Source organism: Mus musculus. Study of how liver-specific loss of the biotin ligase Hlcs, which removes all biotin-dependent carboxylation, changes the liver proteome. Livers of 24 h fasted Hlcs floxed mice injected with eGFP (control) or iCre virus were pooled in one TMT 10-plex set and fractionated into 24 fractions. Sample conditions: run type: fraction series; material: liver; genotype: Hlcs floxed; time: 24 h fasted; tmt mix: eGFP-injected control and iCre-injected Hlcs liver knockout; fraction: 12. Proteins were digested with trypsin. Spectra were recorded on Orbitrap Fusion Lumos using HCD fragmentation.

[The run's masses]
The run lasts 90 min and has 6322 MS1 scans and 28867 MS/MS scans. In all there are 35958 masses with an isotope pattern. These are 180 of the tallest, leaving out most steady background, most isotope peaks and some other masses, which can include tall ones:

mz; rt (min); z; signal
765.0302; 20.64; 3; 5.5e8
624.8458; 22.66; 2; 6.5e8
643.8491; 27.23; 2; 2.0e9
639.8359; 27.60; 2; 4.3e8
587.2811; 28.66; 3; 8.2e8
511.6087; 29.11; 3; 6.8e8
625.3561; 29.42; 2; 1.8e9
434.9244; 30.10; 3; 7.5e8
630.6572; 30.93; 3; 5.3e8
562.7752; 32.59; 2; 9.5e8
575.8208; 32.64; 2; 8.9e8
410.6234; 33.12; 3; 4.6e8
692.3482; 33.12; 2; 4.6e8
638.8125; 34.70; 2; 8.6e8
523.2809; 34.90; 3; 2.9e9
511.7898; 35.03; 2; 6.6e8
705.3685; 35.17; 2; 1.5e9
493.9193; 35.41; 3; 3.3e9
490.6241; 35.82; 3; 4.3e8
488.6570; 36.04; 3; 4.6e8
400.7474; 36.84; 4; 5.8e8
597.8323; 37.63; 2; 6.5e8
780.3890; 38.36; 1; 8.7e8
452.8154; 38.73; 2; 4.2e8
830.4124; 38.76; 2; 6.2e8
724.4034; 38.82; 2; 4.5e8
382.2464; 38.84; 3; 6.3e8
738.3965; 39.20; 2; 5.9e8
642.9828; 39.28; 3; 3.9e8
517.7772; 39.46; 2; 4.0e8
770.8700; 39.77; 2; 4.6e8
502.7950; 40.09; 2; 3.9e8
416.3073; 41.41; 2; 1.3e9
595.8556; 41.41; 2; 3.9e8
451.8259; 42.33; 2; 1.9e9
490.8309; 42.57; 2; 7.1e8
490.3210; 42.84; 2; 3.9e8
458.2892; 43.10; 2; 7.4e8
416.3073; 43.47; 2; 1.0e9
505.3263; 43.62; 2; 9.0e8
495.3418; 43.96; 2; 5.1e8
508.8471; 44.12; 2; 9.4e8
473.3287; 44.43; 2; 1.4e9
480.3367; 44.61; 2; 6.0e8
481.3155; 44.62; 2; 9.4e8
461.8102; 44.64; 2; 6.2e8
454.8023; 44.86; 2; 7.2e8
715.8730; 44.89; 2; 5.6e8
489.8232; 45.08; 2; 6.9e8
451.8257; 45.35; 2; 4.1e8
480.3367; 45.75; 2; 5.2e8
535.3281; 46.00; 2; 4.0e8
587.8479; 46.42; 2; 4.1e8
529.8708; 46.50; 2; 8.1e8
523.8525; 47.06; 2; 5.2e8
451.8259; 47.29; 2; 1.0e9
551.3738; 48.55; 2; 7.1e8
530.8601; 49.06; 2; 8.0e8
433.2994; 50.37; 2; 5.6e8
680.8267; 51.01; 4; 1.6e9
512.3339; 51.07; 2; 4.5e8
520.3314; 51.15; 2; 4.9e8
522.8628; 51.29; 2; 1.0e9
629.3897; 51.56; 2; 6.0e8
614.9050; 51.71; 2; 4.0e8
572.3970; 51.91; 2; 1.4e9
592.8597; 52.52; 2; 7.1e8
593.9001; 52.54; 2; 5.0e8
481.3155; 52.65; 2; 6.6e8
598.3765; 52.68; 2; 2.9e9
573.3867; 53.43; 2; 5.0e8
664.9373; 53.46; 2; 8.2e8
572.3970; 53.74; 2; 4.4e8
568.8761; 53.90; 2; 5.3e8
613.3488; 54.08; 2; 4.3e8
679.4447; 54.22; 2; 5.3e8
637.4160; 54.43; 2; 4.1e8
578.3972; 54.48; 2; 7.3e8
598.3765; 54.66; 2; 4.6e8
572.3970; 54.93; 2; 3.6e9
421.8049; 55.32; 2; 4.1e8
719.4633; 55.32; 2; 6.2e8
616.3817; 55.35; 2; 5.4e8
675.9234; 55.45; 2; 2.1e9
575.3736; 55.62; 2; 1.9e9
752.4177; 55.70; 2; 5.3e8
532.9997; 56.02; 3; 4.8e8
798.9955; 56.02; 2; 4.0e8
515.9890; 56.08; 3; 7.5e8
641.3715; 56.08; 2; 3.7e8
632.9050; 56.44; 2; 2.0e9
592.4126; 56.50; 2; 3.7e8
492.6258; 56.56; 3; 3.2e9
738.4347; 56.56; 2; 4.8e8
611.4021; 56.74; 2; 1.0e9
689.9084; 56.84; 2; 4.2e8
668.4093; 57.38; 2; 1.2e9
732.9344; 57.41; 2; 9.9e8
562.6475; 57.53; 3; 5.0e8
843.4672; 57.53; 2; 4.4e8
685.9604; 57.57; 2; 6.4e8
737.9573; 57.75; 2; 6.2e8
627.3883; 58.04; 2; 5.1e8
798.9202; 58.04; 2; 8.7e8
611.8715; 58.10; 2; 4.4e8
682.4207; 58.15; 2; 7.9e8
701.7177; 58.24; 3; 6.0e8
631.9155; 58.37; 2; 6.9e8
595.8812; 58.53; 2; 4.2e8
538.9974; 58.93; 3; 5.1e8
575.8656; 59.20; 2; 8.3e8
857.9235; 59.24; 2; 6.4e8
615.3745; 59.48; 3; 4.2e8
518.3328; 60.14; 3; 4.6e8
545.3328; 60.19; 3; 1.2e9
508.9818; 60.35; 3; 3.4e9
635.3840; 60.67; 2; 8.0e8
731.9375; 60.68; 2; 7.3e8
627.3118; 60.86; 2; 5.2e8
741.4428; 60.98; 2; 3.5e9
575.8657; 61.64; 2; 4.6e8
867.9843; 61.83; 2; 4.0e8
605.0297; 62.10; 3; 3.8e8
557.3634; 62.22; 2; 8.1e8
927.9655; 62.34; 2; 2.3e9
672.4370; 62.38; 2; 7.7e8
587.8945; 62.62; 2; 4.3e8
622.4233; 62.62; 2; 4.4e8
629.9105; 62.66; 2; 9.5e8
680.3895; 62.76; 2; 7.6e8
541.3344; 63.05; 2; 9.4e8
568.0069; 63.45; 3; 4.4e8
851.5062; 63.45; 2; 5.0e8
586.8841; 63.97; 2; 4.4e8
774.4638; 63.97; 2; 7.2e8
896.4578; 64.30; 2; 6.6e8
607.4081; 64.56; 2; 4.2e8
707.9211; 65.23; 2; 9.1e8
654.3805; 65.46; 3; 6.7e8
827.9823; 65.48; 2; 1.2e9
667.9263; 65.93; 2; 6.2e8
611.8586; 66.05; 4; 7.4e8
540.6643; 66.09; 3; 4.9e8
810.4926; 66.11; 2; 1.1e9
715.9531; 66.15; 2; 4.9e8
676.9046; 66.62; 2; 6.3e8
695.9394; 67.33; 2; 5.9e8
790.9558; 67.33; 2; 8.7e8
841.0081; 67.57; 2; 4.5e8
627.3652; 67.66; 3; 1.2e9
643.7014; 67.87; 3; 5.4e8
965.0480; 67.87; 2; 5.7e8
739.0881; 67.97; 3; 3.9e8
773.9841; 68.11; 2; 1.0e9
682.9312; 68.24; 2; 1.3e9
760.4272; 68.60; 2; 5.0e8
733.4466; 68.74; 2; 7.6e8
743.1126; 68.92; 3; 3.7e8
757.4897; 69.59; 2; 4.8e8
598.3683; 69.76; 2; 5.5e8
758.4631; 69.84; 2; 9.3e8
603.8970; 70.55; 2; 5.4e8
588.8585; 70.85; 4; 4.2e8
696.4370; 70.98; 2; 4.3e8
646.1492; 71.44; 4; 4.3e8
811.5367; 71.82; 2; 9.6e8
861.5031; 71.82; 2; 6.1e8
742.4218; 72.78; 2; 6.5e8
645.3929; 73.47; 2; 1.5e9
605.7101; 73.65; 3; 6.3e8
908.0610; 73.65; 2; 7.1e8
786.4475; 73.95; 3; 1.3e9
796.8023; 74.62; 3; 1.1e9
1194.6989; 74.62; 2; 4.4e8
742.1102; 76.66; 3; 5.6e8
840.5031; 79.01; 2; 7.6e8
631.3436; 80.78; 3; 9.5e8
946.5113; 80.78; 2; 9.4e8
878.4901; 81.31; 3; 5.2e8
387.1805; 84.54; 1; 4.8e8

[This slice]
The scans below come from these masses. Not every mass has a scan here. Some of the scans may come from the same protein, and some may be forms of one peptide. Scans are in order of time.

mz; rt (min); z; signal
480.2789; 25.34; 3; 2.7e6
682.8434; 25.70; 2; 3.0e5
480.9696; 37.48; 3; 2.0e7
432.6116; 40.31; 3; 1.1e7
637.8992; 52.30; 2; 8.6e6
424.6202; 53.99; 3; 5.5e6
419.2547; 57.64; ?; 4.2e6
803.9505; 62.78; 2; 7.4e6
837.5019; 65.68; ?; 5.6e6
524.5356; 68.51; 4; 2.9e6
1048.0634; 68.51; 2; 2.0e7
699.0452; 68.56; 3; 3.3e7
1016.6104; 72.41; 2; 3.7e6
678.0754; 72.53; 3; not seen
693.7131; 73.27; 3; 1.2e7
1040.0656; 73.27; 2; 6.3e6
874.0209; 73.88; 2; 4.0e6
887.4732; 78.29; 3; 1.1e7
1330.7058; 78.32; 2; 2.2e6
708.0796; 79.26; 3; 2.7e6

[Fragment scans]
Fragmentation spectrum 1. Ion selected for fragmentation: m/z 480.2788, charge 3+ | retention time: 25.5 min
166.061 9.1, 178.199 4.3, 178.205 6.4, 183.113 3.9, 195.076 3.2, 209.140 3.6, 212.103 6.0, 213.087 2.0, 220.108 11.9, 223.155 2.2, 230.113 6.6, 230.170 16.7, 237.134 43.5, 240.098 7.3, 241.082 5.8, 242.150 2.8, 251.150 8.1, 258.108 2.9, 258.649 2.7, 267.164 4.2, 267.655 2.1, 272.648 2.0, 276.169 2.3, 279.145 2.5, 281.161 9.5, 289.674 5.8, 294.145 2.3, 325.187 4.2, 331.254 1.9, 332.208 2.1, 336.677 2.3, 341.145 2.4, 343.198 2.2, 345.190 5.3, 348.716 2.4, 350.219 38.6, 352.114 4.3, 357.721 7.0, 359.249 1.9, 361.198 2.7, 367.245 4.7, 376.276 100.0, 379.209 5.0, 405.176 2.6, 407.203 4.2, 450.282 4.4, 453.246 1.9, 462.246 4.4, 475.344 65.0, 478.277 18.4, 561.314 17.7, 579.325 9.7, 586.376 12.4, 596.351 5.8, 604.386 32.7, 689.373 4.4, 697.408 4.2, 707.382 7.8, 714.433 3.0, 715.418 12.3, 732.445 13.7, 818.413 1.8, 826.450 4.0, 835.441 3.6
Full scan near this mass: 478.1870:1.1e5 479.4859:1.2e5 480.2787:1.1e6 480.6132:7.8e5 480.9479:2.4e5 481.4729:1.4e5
Possible identities:
1) VHLQTQQEVK[+229.1629] (prob. 0.99)
Protein: Mitochondrial dicarboxylate carrier (Slc25a10, Q9QZD8)
Peaks accounted for: 376.28 = y1 | 475.34 = y2 | 604.39 = y3 | 732.45 = y4 | 237.13 = b2 | 350.22 = b3 | 478.28 = b4 | 579.33 = b5 | 707.38 = b6 | 835.44 = b7 | 359.25 = y1-17 | 586.38 = y3-18 | 714.43 = y4-18 | 715.42 = y4-17 | 357.72 = y4-18^2+ | 332.21 = b3-18 | 561.31 = b5-18 | 281.16 = b5-18^2+ | 689.37 = b6-18 | 345.19 = b6-18^2+ | 818.41 = b7-17 | 209.14 = a2 | 450.28 = a4 | 212.10 = internal QT-18 | 223.16 = internal HL-28 | 230.11 = internal QT | 240.10 = internal QE-18 | 242.15 = internal LQ | 251.15 = internal HL | 258.11 = internal QE | 325.19 = internal LQT-18 | 343.20 = internal LQT | 379.21 = internal HLQ | 230.17 = intact tag

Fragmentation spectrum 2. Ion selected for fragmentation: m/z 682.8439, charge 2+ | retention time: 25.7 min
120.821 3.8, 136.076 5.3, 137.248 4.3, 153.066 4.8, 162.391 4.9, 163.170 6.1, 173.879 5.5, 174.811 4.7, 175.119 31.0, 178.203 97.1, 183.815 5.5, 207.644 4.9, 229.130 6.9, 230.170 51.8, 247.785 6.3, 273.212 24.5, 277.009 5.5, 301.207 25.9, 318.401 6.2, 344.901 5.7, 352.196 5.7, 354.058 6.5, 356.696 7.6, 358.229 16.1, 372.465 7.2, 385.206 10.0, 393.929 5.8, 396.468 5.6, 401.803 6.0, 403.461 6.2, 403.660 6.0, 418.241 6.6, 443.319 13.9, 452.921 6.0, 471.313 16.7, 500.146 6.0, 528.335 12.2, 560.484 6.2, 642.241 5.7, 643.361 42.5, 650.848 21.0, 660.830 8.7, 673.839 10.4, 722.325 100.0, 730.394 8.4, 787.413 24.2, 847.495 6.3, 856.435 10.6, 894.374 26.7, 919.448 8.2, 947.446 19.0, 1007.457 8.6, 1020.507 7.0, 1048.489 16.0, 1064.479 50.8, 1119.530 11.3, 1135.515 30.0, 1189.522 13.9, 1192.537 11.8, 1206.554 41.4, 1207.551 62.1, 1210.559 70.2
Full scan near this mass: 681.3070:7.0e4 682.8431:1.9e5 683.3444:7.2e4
Possible identities:
1) [+229.1629]-AGIGDSGC[+57.0215]TAAR (prob. 0.99)
Protein: Immunity-related GTPase family Q protein (Irgq, Q8VIM9)
Peaks accounted for: 175.12 = y1 | 418.24 = y4 | 722.33 = y7 | 894.37 = y9 | 1007.46 = y10 | 1064.48 = y11 | 301.21 = b1 | 358.23 = b2 | 471.31 = b3 | 528.34 = b4 | 643.36 = b5 | 730.39 = b6 | 787.41 = b7 | 947.45 = b8 | 1048.49 = b9 | 1119.53 = b10 | 229.13 = y2-17 | 273.21 = a1 | 443.32 = a3 | 919.45 = a8 | 673.84 = precursor-18^2+ | 230.17 = intact tag

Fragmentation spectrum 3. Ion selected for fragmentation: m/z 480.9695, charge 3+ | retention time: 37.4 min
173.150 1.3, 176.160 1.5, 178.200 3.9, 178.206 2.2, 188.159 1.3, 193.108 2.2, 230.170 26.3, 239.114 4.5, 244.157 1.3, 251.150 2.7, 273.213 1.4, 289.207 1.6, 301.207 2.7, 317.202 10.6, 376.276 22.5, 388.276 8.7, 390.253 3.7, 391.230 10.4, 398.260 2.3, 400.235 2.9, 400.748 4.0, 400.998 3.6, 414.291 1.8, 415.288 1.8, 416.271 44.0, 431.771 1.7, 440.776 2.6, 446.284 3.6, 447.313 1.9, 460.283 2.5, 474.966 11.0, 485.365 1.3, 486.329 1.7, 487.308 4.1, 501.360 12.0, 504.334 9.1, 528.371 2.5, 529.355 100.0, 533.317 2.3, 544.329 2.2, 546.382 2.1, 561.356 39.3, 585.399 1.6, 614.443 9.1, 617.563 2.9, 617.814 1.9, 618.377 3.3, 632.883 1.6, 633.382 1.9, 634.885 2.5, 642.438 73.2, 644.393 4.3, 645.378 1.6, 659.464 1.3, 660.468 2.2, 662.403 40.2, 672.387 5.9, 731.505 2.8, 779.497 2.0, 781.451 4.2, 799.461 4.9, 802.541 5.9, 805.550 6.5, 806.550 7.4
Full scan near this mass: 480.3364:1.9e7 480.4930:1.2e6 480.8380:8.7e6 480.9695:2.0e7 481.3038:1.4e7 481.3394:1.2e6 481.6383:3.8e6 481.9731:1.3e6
Possible identities:
1) [+229.1629]-SVLLHTGQK[+229.1629] (prob. 0.99)
Protein: Aldo-keto reductase family 1 member A1 (Akr1a1, Q9JII6)
Peaks accounted for: 376.28 = y1 | 504.33 = y2 | 561.36 = y3 | 662.40 = y4 | 799.46 = y5 | 400.24 = y5^2+ | 317.20 = b1 | 416.27 = b2 | 529.36 = b3 | 642.44 = b4 | 779.50 = b5 | 390.25 = b5^2+ | 440.78 = b6^2+ | 533.32 = b8^2+ | 487.31 = y2-17 | 244.16 = y2-17^2+ | 544.33 = y3-17 | 644.39 = y4-18 | 645.38 = y4-17 | 781.45 = y5-18 | 391.23 = y5-18^2+ | 398.26 = b2-18 | 431.77 = b6-18^2+ | 460.28 = b7-18^2+ | 289.21 = a1 | 388.28 = a2 | 501.36 = a3 | 614.44 = a4 | 474.97 = precursor-18^3+ | 239.11 = internal HT | 251.15 = internal LH | 230.17 = intact tag

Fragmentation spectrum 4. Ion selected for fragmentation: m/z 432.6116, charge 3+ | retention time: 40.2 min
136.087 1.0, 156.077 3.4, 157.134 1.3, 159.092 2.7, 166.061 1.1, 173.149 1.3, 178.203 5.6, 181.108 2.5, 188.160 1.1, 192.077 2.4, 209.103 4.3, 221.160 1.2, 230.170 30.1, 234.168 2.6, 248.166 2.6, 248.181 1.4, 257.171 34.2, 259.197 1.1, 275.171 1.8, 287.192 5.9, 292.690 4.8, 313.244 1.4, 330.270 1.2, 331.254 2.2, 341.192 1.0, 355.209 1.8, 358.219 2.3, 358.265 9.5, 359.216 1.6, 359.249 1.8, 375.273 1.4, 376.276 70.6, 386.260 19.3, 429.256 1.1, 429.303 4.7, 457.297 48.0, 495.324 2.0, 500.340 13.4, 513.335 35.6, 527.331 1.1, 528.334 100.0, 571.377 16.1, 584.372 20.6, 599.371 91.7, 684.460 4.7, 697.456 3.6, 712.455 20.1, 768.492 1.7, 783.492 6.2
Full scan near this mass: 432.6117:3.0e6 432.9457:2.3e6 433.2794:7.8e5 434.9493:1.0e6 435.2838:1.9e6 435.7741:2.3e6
Possible identities:
1) [+229.1629]-QLQLAHK[+229.1629] (prob. 0.55)
Peaks accounted for: 376.28 = y1 | 513.34 = y2 | 257.17 = y2^2+ | 584.37 = y3 | 292.69 = y3^2+ | 697.46 = y4 | 599.37 = b3 | 712.46 = b4 | 783.49 = b5 | 358.27 = y1-18 | 359.25 = y1-17 | 495.32 = y2-18 | 571.38 = a3 | 684.46 = a4 | 181.11 = internal AH-28 | 209.10 = internal AH | 230.17 = intact tag

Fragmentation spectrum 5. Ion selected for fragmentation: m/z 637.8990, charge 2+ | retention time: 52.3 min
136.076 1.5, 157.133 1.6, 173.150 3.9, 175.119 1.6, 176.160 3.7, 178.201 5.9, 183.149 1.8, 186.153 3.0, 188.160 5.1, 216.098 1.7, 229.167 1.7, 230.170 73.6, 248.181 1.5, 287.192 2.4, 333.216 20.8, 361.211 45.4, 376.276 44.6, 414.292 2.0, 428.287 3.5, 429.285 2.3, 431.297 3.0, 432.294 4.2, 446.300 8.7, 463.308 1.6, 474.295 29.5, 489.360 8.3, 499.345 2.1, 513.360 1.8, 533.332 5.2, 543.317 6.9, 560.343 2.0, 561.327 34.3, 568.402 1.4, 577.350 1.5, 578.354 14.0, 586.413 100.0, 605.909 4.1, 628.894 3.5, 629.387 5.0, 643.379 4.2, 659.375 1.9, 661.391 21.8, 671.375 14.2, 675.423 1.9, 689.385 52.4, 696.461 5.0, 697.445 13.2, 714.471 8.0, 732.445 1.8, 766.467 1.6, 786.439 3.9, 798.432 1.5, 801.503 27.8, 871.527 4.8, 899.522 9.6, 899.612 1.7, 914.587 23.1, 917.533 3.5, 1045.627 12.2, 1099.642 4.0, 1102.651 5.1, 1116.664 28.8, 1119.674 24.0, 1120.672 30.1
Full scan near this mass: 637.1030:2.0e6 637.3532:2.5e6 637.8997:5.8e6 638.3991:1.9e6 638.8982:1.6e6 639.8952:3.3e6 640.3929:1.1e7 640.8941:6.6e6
Possible identities:
1) [+229.1629]-MLSQPLK[+229.1629] (prob. 0.99)
Protein: Serine hydroxymethyltransferase, cytosolic (Shmt1, P50431)
Peaks accounted for: 376.28 = y1 | 489.36 = y2 | 586.41 = y3 | 714.47 = y4 | 801.50 = y5 | 914.59 = y6 | 361.21 = b1 | 474.30 = b2 | 561.33 = b3 | 689.39 = b4 | 786.44 = b5 | 899.52 = b6 | 568.40 = y3-18 | 696.46 = y4-18 | 697.45 = y4-17 | 543.32 = b3-18 | 671.38 = b4-18 | 333.22 = a1 | 446.30 = a2 | 533.33 = a3 | 661.39 = a4 | 871.53 = a6 | 628.89 = precursor-18^2+ | 629.39 = precursor-17^2+ | 216.10 = internal SQ | 230.17 = intact tag

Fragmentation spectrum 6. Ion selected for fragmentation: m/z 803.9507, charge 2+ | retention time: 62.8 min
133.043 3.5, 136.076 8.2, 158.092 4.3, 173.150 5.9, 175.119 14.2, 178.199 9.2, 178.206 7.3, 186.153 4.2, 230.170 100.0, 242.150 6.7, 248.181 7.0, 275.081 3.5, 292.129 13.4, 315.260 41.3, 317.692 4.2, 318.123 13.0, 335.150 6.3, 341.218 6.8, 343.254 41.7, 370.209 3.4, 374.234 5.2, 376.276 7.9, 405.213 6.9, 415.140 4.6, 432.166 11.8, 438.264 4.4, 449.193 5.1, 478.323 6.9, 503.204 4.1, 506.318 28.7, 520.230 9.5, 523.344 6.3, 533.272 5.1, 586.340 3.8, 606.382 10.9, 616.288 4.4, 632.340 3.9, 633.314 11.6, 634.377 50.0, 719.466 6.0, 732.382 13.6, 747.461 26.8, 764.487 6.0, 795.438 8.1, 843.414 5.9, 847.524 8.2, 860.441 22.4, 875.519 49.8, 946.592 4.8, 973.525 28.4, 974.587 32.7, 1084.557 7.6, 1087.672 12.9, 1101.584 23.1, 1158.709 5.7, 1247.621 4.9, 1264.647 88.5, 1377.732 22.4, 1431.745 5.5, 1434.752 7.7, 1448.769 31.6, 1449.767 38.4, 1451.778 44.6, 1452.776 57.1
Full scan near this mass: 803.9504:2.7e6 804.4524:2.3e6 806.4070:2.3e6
Possible identities:
1) [+229.1629]-IYQLQVLANC[+57.0215]R (prob. 0.99)
Protein: Serine hydroxymethyltransferase, cytosolic (Shmt1, P50431)
Peaks accounted for: 175.12 = y1 | 335.15 = y2 | 449.19 = y3 | 520.23 = y4 | 633.31 = y5 | 732.38 = y6 | 860.44 = y7 | 973.53 = y8 | 1101.58 = y9 | 1264.65 = y10 | 343.25 = b1 | 506.32 = b2 | 634.38 = b3 | 747.46 = b4 | 875.52 = b5 | 974.59 = b6 | 1087.67 = b7 | 1158.71 = b8 | 158.09 = y1-17 | 318.12 = y2-17 | 432.17 = y3-17 | 503.20 = y4-17 | 616.29 = y5-17 | 843.41 = y7-17 | 1084.56 = y9-17 | 1247.62 = y10-17 | 315.26 = a1 | 478.32 = a2 | 606.38 = a3 | 719.47 = a4 | 847.52 = a5 | 946.59 = a6 | 795.44 = precursor-17^2+ | 242.15 = internal QL | 275.08 = internal NC[+57.0215] | 292.13 = internal YQ | 341.22 = internal LQV | 370.21 = internal QLQ | 405.21 = internal YQL | 533.27 = internal YQLQ | 133.04 = immonium C(cam) | 136.08 = immonium Y | 230.17 = intact tag

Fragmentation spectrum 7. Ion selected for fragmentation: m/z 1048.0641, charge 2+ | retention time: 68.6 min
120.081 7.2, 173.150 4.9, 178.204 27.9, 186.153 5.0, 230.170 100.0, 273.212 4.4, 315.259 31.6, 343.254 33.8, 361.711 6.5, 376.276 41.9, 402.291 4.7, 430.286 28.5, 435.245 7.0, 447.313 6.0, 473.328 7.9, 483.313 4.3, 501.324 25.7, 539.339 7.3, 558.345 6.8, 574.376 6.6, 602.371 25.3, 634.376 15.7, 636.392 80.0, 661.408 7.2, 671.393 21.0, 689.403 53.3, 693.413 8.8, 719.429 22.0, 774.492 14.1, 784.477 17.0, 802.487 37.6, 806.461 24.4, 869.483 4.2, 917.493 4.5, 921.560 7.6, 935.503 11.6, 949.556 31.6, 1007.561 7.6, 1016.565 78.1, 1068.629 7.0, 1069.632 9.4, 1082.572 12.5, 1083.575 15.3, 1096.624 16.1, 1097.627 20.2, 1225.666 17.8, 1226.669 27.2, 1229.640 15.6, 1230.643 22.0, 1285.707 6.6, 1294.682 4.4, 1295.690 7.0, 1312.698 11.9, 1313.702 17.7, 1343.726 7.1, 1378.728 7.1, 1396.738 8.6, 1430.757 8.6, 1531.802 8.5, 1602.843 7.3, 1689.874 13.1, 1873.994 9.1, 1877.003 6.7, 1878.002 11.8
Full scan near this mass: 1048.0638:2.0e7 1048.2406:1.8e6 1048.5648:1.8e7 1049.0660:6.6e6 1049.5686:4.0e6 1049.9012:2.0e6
Possible identities:
1) [+229.1629]-ISATSIFFESM[+15.9949]PYK[+229.1629] (prob. 0.99)
Protein: Serine hydroxymethyltransferase, cytosolic (Shmt1, P50431) (or a close relative)
Peaks accounted for: 376.28 = y1 | 539.34 = y2 | 636.39 = y3 | 343.25 = b1 | 430.29 = b2 | 501.32 = b3 | 602.37 = b4 | 689.40 = b5 | 802.49 = b6 | 949.56 = b7 | 1096.62 = b8 | 1225.67 = b9 | 1312.70 = b10 | 719.43 = y4-64 | 806.46 = y5-64 | 935.50 = y6-64 | 1082.57 = y7-64 | 1229.64 = y8-64 | 483.31 = b3-18 | 671.39 = b5-18 | 784.48 = b6-18 | 1294.68 = b10-18 | 315.26 = a1 | 402.29 = a2 | 473.33 = a3 | 574.38 = a4 | 661.41 = a5 | 774.49 = a6 | 921.56 = a7 | 1068.63 = a8 | 120.08 = immonium F | 230.17 = intact tag | 1083.58 = y7-64 isotope | 1097.63 = b8 isotope | 1230.64 = y8-64 isotope | 1313.70 = b10 isotope

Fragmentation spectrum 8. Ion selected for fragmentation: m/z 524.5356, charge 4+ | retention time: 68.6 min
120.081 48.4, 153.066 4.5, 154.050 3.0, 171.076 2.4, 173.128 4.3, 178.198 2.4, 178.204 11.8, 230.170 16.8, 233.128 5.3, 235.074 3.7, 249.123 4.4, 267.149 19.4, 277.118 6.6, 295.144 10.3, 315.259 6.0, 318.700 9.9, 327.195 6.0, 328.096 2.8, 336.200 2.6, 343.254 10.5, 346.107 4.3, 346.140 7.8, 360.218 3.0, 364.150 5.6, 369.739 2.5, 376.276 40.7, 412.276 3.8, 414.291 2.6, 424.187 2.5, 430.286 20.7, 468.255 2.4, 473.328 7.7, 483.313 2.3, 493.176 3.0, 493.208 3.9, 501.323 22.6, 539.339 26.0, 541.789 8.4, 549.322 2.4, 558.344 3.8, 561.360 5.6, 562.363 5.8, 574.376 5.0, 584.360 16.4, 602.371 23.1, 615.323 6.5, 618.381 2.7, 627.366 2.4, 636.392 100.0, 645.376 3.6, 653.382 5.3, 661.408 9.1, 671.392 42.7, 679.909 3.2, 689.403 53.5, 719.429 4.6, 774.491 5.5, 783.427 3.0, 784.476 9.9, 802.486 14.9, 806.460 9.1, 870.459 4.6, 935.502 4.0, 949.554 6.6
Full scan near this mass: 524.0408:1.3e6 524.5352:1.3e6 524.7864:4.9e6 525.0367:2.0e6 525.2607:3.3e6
The same neutral mass as scan 7, in a different charge state and at about the same time. Shared peaks include that scan's b3, b4, b5, b6, b7, y1, y2 and y3.
Possible identities:
1) [+229.1629]-ISATSIFFESM[+15.9949]PYK[+229.1629] (prob. 0.99)
Protein: Serine hydroxymethyltransferase, cytosolic (Shmt1, P50431) (or a close relative)
Peaks accounted for: 376.28 = y1 | 539.34 = y2 | 636.39 = y3 | 318.70 = y3^2+ | 783.43 = y4 | 870.46 = y5 | 343.25 = b1 | 430.29 = b2 | 501.32 = b3 | 602.37 = b4 | 689.40 = b5 | 802.49 = b6 | 949.55 = b7 | 618.38 = y3-18 | 719.43 = y4-64 | 806.46 = y5-64 | 935.50 = y6-64 | 412.28 = b2-18 | 483.31 = b3-18 | 584.36 = b4-18 | 671.39 = b5-18 | 784.48 = b6-18 | 315.26 = a1 | 473.33 = a3 | 574.38 = a4 | 661.41 = a5 | 774.49 = a6 | 235.07 = internal SM[+15.9949] | 249.12 = internal FE-28 | 267.15 = internal FF-28 | 277.12 = internal FE | 295.14 = internal FF | 346.14 = internal FES-18 | 364.15 = internal FES | 424.19 = internal FFE | 120.08 = immonium F | 230.17 = intact tag

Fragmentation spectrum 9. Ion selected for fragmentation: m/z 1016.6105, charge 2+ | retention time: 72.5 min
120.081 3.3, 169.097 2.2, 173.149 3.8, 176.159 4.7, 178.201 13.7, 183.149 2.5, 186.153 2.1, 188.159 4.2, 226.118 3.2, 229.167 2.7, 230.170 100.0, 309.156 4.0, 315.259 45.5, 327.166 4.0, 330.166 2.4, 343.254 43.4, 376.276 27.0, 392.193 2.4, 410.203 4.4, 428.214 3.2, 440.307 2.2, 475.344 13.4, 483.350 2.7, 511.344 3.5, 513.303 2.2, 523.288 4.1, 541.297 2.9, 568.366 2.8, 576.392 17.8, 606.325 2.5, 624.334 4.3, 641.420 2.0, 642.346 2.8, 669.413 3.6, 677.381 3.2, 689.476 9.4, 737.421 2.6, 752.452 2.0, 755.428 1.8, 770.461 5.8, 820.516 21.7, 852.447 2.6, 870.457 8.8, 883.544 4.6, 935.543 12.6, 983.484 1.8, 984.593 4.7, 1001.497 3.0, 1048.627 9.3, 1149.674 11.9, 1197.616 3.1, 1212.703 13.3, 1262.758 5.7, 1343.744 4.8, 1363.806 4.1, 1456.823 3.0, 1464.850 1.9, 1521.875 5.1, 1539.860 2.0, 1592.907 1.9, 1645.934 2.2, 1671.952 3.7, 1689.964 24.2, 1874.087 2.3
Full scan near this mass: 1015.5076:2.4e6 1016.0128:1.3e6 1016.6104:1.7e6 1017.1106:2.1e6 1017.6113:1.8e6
Possible identities:
1) [+229.1629]-IPAGTTLTLDMLTVK[+229.1629] (prob. 0.99)
Protein: N-acetylneuraminate-9-phosphate synthase (Nans, Q99J77)
Peaks accounted for: 376.28 = y1 | 475.34 = y2 | 576.39 = y3 | 689.48 = y4 | 820.52 = y5 | 935.54 = y6 | 1048.63 = y7 | 1149.67 = y8 | 1262.76 = y9 | 1363.81 = y10 | 1464.85 = y11 | 1521.88 = y12 | 1592.91 = y13 | 1689.96 = y14 | 343.25 = b1 | 440.31 = b2 | 511.34 = b3 | 568.37 = b4 | 669.41 = b5 | 770.46 = b6 | 883.54 = b7 | 984.59 = b8 | 1212.70 = b10 | 1343.74 = b11 | 1456.82 = b12 | 1671.95 = y14-18 | 752.45 = b6-18 | 1539.86 = b13-18 | 315.26 = a1 | 483.35 = a3 | 641.42 = a5 | 169.10 = internal PA | 226.12 = internal PAG | 327.17 = internal PAGT | 330.17 = internal TLD | 428.21 = internal PAGTT | 541.30 = internal PAGTTL | 230.17 = intact tag

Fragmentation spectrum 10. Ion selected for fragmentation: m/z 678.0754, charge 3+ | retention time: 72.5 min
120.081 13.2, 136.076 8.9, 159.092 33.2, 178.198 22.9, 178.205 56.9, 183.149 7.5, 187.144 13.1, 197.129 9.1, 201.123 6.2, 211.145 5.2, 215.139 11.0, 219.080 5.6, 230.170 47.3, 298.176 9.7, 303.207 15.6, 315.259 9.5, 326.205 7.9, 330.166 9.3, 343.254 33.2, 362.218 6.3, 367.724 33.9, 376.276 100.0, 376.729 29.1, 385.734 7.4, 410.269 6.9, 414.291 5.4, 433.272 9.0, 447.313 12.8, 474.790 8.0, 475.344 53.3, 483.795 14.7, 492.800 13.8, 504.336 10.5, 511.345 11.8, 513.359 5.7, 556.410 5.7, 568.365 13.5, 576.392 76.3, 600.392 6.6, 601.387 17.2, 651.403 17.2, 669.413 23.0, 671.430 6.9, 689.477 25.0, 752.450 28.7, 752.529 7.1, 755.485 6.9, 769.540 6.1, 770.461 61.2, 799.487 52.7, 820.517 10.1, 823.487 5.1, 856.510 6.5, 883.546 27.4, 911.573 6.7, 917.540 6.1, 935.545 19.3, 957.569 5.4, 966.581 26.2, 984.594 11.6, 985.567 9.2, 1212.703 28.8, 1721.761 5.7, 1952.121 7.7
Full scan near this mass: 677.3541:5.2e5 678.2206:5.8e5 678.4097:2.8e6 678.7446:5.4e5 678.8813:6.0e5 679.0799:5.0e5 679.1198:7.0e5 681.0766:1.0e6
The same neutral mass as scan 9, in a different charge state and at about the same time. Recurring here: scan 9's b8, b10, y1, y2, y3, y4, y5 and y6.
Possible identities:
1) [+229.1629]-IPAGTTLTLDMLTVK[+229.1629] (prob. 0.99)
Protein: N-acetylneuraminate-9-phosphate synthase (Nans, Q99J77)
Peaks accounted for: 376.28 = y1 | 475.34 = y2 | 576.39 = y3 | 689.48 = y4 | 820.52 = y5 | 935.55 = y6 | 343.25 = b1 | 511.35 = b3 | 568.37 = b4 | 669.41 = b5 | 770.46 = b6 | 883.55 = b7 | 984.59 = b8 | 1212.70 = b10 | 917.54 = y6-18 | 651.40 = b5-18 | 752.45 = b6-18 | 966.58 = b8-18 | 315.26 = a1 | 187.14 = internal TL-28 | 197.13 = internal TL-18 | 201.12 = internal TV | 215.14 = internal TL | 330.17 = internal TLD | 230.17 = intact tag

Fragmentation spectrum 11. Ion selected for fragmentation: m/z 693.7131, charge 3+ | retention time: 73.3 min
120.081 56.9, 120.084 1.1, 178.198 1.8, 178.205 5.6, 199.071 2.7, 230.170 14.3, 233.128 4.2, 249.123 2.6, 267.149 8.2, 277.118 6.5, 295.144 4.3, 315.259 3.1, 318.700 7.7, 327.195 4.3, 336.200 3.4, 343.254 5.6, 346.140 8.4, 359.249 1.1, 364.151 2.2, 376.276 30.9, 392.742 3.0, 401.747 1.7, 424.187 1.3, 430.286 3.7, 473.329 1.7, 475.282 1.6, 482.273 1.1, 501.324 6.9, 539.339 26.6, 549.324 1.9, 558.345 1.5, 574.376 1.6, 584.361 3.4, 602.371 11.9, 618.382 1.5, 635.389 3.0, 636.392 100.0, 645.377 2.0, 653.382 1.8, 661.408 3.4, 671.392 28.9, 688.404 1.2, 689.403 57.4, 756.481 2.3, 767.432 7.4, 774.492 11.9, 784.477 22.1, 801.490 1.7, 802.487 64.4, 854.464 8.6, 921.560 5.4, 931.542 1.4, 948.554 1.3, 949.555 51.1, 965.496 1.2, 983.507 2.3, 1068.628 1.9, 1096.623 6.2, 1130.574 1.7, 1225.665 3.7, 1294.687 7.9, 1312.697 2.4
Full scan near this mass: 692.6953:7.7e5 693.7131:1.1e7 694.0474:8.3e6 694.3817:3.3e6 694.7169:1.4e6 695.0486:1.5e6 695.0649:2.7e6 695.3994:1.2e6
Compared with scan 8, this peptide measures about 16.00 Da lighter. Recurring here: scan 8's b4, b5, b6, b7, y1, y2, y3 and y3^2+. Shifted by that mass: scan 8's y4 to 767.43, y5 to 854.46.
Possible identities:
1) [+229.1629]-ISATSIFFESMPYK[+229.1629] (prob. 0.99)
Protein: Serine hydroxymethyltransferase, cytosolic (Shmt1, P50431) (or a close relative)
Peaks accounted for: 376.28 = y1 | 539.34 = y2 | 636.39 = y3 | 318.70 = y3^2+ | 767.43 = y4 | 854.46 = y5 | 983.51 = y6 | 1130.57 = y7 | 343.25 = b1 | 430.29 = b2 | 501.32 = b3 | 602.37 = b4 | 689.40 = b5 | 802.49 = b6 | 949.56 = b7 | 1096.62 = b8 | 1225.67 = b9 | 1312.70 = b10 | 359.25 = y1-17 | 618.38 = y3-18 | 965.50 = y6-18 | 584.36 = b4-18 | 671.39 = b5-18 | 784.48 = b6-18 | 931.54 = b7-18 | 1294.69 = b10-18 | 315.26 = a1 | 473.33 = a3 | 574.38 = a4 | 661.41 = a5 | 774.49 = a6 | 921.56 = a7 | 1068.63 = a8 | 249.12 = internal FE-28 | 267.15 = internal FF-28 | 277.12 = internal FE | 295.14 = internal FF | 346.14 = internal FES-18 | 364.15 = internal FES | 424.19 = internal FFE | 120.08 = immonium F | 230.17 = intact tag

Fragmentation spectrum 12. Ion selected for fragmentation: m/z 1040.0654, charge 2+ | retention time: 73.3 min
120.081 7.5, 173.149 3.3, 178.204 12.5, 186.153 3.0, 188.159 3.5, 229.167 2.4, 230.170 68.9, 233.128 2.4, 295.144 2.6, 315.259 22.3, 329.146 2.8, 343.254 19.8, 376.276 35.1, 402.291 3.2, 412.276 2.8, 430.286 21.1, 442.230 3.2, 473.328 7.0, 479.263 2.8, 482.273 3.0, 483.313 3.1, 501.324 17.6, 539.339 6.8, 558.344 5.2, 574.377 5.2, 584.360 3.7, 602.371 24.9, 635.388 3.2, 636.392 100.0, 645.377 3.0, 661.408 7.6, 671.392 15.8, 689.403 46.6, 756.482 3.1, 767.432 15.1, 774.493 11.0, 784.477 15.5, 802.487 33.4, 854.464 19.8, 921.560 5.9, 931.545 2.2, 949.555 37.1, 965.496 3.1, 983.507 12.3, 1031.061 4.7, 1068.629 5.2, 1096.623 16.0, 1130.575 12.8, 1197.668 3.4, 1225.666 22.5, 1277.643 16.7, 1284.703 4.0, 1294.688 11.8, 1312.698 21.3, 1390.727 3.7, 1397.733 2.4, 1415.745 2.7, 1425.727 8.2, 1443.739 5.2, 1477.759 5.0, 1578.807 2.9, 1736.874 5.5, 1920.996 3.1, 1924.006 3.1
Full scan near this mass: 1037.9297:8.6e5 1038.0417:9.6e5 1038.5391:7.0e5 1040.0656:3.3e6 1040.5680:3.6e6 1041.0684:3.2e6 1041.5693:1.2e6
The same neutral mass as scan 11, in a different charge state and at about the same time. Recurring here: that scan's b10, y1, y2, y3, y4, y5, y6 and y7.
Possible identities:
1) [+229.1629]-ISATSIFFESMPYK[+229.1629] (prob. 0.99)
Protein: Serine hydroxymethyltransferase, cytosolic (Shmt1, P50431) (or a close relative)
Peaks accounted for: 376.28 = y1 | 539.34 = y2 | 636.39 = y3 | 767.43 = y4 | 854.46 = y5 | 983.51 = y6 | 1130.58 = y7 | 1277.64 = y8 | 1390.73 = y9 | 1477.76 = y10 | 1578.81 = y11 | 1736.87 = y13 | 343.25 = b1 | 430.29 = b2 | 501.32 = b3 | 602.37 = b4 | 689.40 = b5 | 802.49 = b6 | 949.56 = b7 | 1096.62 = b8 | 1225.67 = b9 | 1312.70 = b10 | 1443.74 = b11 | 965.50 = y6-18 | 412.28 = b2-18 | 483.31 = b3-18 | 584.36 = b4-18 | 671.39 = b5-18 | 784.48 = b6-18 | 931.55 = b7-18 | 1294.69 = b10-18 | 1425.73 = b11-18 | 315.26 = a1 | 402.29 = a2 | 473.33 = a3 | 574.38 = a4 | 661.41 = a5 | 774.49 = a6 | 921.56 = a7 | 1068.63 = a8 | 1197.67 = a9 | 1284.70 = a10 | 1415.75 = a11 | 1031.06 = precursor-18^2+ | 295.14 = internal FF | 120.08 = immonium F | 230.17 = intact tag

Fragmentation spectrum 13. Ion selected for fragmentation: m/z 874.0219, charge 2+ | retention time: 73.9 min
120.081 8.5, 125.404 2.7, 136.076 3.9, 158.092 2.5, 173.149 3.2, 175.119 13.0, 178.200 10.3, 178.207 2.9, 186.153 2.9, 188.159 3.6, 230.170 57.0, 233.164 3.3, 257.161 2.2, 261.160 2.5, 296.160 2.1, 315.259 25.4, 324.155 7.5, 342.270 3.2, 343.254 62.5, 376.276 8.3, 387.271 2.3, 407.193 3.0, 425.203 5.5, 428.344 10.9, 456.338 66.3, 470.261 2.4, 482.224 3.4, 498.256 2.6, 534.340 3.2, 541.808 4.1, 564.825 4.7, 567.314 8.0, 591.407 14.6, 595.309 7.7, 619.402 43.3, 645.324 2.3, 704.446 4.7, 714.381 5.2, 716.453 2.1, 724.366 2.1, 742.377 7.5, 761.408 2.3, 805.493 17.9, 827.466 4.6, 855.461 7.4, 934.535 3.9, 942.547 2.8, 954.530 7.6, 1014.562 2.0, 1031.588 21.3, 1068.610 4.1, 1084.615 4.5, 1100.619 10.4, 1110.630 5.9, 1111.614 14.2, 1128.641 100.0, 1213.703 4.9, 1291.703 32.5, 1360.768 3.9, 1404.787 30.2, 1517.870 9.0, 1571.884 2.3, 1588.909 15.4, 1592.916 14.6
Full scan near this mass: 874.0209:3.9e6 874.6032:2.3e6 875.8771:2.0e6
Possible identities:
1) [+229.1629]-LLYPPETGLFLVR (prob. 0.99)
Protein: Tyrosine-protein kinase CSK (Csk, P41241)
Peaks accounted for: 175.12 = y1 | 387.27 = y3 | 534.34 = y4 | 704.45 = y6 | 805.49 = y7 | 934.54 = y8 | 1031.59 = y9 | 1128.64 = y10 | 564.83 = y10^2+ | 1291.70 = y11 | 1404.79 = y12 | 343.25 = b1 | 456.34 = b2 | 619.40 = b3 | 716.45 = b4 | 942.55 = b6 | 1100.62 = b8 | 1213.70 = b9 | 1360.77 = b10 | 158.09 = y1-17 | 257.16 = y2-17 | 1014.56 = y9-17 | 1110.63 = y10-18 | 1111.61 = y10-17 | 315.26 = a1 | 428.34 = a2 | 591.41 = a3 | 233.16 = internal LF-28 | 261.16 = internal LF | 324.16 = internal PPE | 425.20 = internal PPET | 482.22 = internal PPETG | 498.26 = internal PETGL | 595.31 = internal PPETGL | 645.32 = internal PETGLF | 120.08 = immonium F | 136.08 = immonium Y | 230.17 = intact tag

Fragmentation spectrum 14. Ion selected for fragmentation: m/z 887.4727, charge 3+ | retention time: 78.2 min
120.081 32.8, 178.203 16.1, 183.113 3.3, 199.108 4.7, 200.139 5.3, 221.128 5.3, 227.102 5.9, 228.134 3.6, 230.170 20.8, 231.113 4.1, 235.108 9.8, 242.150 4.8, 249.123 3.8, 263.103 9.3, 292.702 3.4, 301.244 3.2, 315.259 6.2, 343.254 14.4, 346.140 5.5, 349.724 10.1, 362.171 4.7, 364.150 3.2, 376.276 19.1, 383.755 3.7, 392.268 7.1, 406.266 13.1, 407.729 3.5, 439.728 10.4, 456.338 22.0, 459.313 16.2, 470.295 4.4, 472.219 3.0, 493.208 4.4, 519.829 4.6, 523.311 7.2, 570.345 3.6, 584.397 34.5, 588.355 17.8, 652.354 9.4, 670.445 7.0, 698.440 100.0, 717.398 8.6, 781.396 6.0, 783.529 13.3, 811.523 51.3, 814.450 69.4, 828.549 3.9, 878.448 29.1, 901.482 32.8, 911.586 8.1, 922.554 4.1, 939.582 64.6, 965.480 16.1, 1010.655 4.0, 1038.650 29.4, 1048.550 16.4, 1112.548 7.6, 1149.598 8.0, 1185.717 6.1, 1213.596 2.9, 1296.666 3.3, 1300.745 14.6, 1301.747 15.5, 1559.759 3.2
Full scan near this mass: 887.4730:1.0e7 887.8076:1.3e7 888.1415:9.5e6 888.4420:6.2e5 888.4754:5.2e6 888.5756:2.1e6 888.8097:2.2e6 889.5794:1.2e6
Possible identities:
1) [+229.1629]-ILQNIQVFDFTFSPEEM[+15.9949]K[+229.1629] (prob. 0.99)
Protein: Aldo-keto reductase family 1 member A1 (Akr1a1, Q9JII6)
Peaks accounted for: 376.28 = y1 | 523.31 = y2 | 652.35 = y3 | 781.40 = y4 | 878.45 = y5 | 439.73 = y5^2+ | 965.48 = y6 | 1112.55 = y7 | 1213.60 = y8 | 343.25 = b1 | 456.34 = b2 | 584.40 = b3 | 698.44 = b4 | 811.52 = b5 | 939.58 = b6 | 1038.65 = b7 | 1185.72 = b8 | 1300.75 = b9 | 459.31 = y2-64 | 588.36 = y3-64 | 717.40 = y4-64 | 814.45 = y5-64 | 407.73 = y5-64^2+ | 901.48 = y6-64 | 1048.55 = y7-64 | 1149.60 = y8-64 | 1296.67 = y9-64 | 922.55 = b6-17 | 315.26 = a1 | 670.45 = a4 | 783.53 = a5 | 911.59 = a6 | 1010.66 = a7 | 199.11 = internal PE-28 | 200.14 = internal NI-28 | 221.13 = internal FT-28 | 227.10 = internal PE | 228.13 = internal NI | 231.11 = internal FT-18 | 235.11 = internal FS | 242.15 = internal LQ | 249.12 = internal FT | 263.10 = internal FD | 346.14 = internal DFT-18 | 362.17 = internal VFD | 364.15 = internal DFT | 120.08 = immonium F | 230.17 = intact tag | 1301.75 = b9 isotope

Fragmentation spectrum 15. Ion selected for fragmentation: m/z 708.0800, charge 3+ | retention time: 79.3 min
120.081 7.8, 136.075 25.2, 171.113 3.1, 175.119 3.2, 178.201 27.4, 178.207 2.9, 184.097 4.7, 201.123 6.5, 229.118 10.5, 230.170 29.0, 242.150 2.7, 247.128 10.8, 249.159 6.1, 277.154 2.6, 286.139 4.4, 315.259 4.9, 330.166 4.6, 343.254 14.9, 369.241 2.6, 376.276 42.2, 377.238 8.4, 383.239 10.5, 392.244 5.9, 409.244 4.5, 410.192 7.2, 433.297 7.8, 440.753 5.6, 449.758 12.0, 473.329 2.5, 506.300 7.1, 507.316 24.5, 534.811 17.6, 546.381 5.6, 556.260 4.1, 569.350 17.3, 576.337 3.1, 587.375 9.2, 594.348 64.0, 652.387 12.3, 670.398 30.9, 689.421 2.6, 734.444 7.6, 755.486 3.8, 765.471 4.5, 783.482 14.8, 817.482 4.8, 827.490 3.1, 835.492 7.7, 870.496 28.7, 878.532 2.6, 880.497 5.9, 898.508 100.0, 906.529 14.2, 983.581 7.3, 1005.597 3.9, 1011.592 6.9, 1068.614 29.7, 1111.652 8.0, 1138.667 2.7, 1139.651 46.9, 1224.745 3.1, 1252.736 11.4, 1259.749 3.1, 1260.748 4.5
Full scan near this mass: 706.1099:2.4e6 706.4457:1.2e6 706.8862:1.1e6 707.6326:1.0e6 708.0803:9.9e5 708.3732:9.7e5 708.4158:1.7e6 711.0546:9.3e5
Possible identities:
1) [+229.1629]-LPETIDLGALYLSMK[+229.1629] (prob. 0.99)
Protein: Pleckstrin (Plek, Q9JHK5)
Peaks accounted for: 376.28 = y1 | 507.32 = y2 | 594.35 = y3 | 870.50 = y5 | 983.58 = y6 | 343.25 = b1 | 569.35 = b3 | 670.40 = b4 | 783.48 = b5 | 898.51 = b6 | 1011.59 = b7 | 1068.61 = b8 | 1139.65 = b9 | 1252.74 = b10 | 576.34 = y3-18 | 689.42 = y4-18 | 652.39 = b4-18 | 765.47 = b5-18 | 880.50 = b6-18 | 315.26 = a1 | 755.49 = a5 | 1111.65 = a9 | 1224.75 = a10 | 171.11 = internal LG | 201.12 = internal LS | 229.12 = internal ID | 242.15 = internal LGA | 249.16 = internal LY-28 | 277.15 = internal LY | 286.14 = internal DLG | 330.17 = internal TID | 556.26 = internal PETID | 136.08 = immonium Y | 230.17 = intact tag

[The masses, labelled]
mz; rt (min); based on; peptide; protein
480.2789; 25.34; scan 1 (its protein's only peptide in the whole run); VHLQTQQEVK[+229.1629]; Slc25a10 (rests on one peptide)
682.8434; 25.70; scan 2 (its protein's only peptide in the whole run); [+229.1629]-AGIGDSGC[+57.0215]TAAR; Irgq (rests on one peptide)
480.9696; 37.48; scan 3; [+229.1629]-SVLLHTGQK[+229.1629]; Akr1a1
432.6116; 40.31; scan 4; [+229.1629]-QLQLAHK[+229.1629] (uncertain); -
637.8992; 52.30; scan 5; [+229.1629]-MLSQPLK[+229.1629]; Shmt1
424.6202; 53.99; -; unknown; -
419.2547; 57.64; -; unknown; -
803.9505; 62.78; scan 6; [+229.1629]-IYQLQVLANC[+57.0215]R; Shmt1
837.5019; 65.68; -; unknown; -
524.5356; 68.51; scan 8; [+229.1629]-ISATSIFFESM[+15.9949]PYK[+229.1629]; Shmt1 (or a close relative)
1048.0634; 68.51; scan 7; [+229.1629]-ISATSIFFESM[+15.9949]PYK[+229.1629]; Shmt1 (or a close relative)
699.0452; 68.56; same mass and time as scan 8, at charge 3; [+229.1629]-ISATSIFFESM[+15.9949]PYK[+229.1629]; Shmt1 (or a close relative)
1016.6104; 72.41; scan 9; [+229.1629]-IPAGTTLTLDMLTVK[+229.1629]; Nans
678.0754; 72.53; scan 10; [+229.1629]-IPAGTTLTLDMLTVK[+229.1629]; Nans
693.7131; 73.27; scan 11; [+229.1629]-ISATSIFFESMPYK[+229.1629]; Shmt1 (or a close relative)
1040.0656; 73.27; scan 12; [+229.1629]-ISATSIFFESMPYK[+229.1629]; Shmt1 (or a close relative)
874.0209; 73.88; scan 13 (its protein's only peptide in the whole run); [+229.1629]-LLYPPETGLFLVR; Csk (rests on one peptide)
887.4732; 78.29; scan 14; [+229.1629]-ILQNIQVFDFTFSPEEM[+15.9949]K[+229.1629]; Akr1a1
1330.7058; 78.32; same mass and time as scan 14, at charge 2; [+229.1629]-ILQNIQVFDFTFSPEEM[+15.9949]K[+229.1629]; Akr1a1
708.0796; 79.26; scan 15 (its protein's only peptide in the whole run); [+229.1629]-LPETIDLGALYLSMK[+229.1629]; Plek (rests on one peptide)

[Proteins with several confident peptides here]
- Scans 3 and 14: 2 peptides of Aldo-keto reductase family 1 member A1 (Akr1a1, Q9JII6). These scans cover residues 5-13 and 270-287 of its 325 residues.
- Scans 5, 6, 7, 8, 11 and 12: 3 peptides of Serine hydroxymethyltransferase, cytosolic (Shmt1, P50431). These scans cover residues 15-21, 154-167 and 320-330 of its 478 residues. 1 of the peptides could also come from a close relative.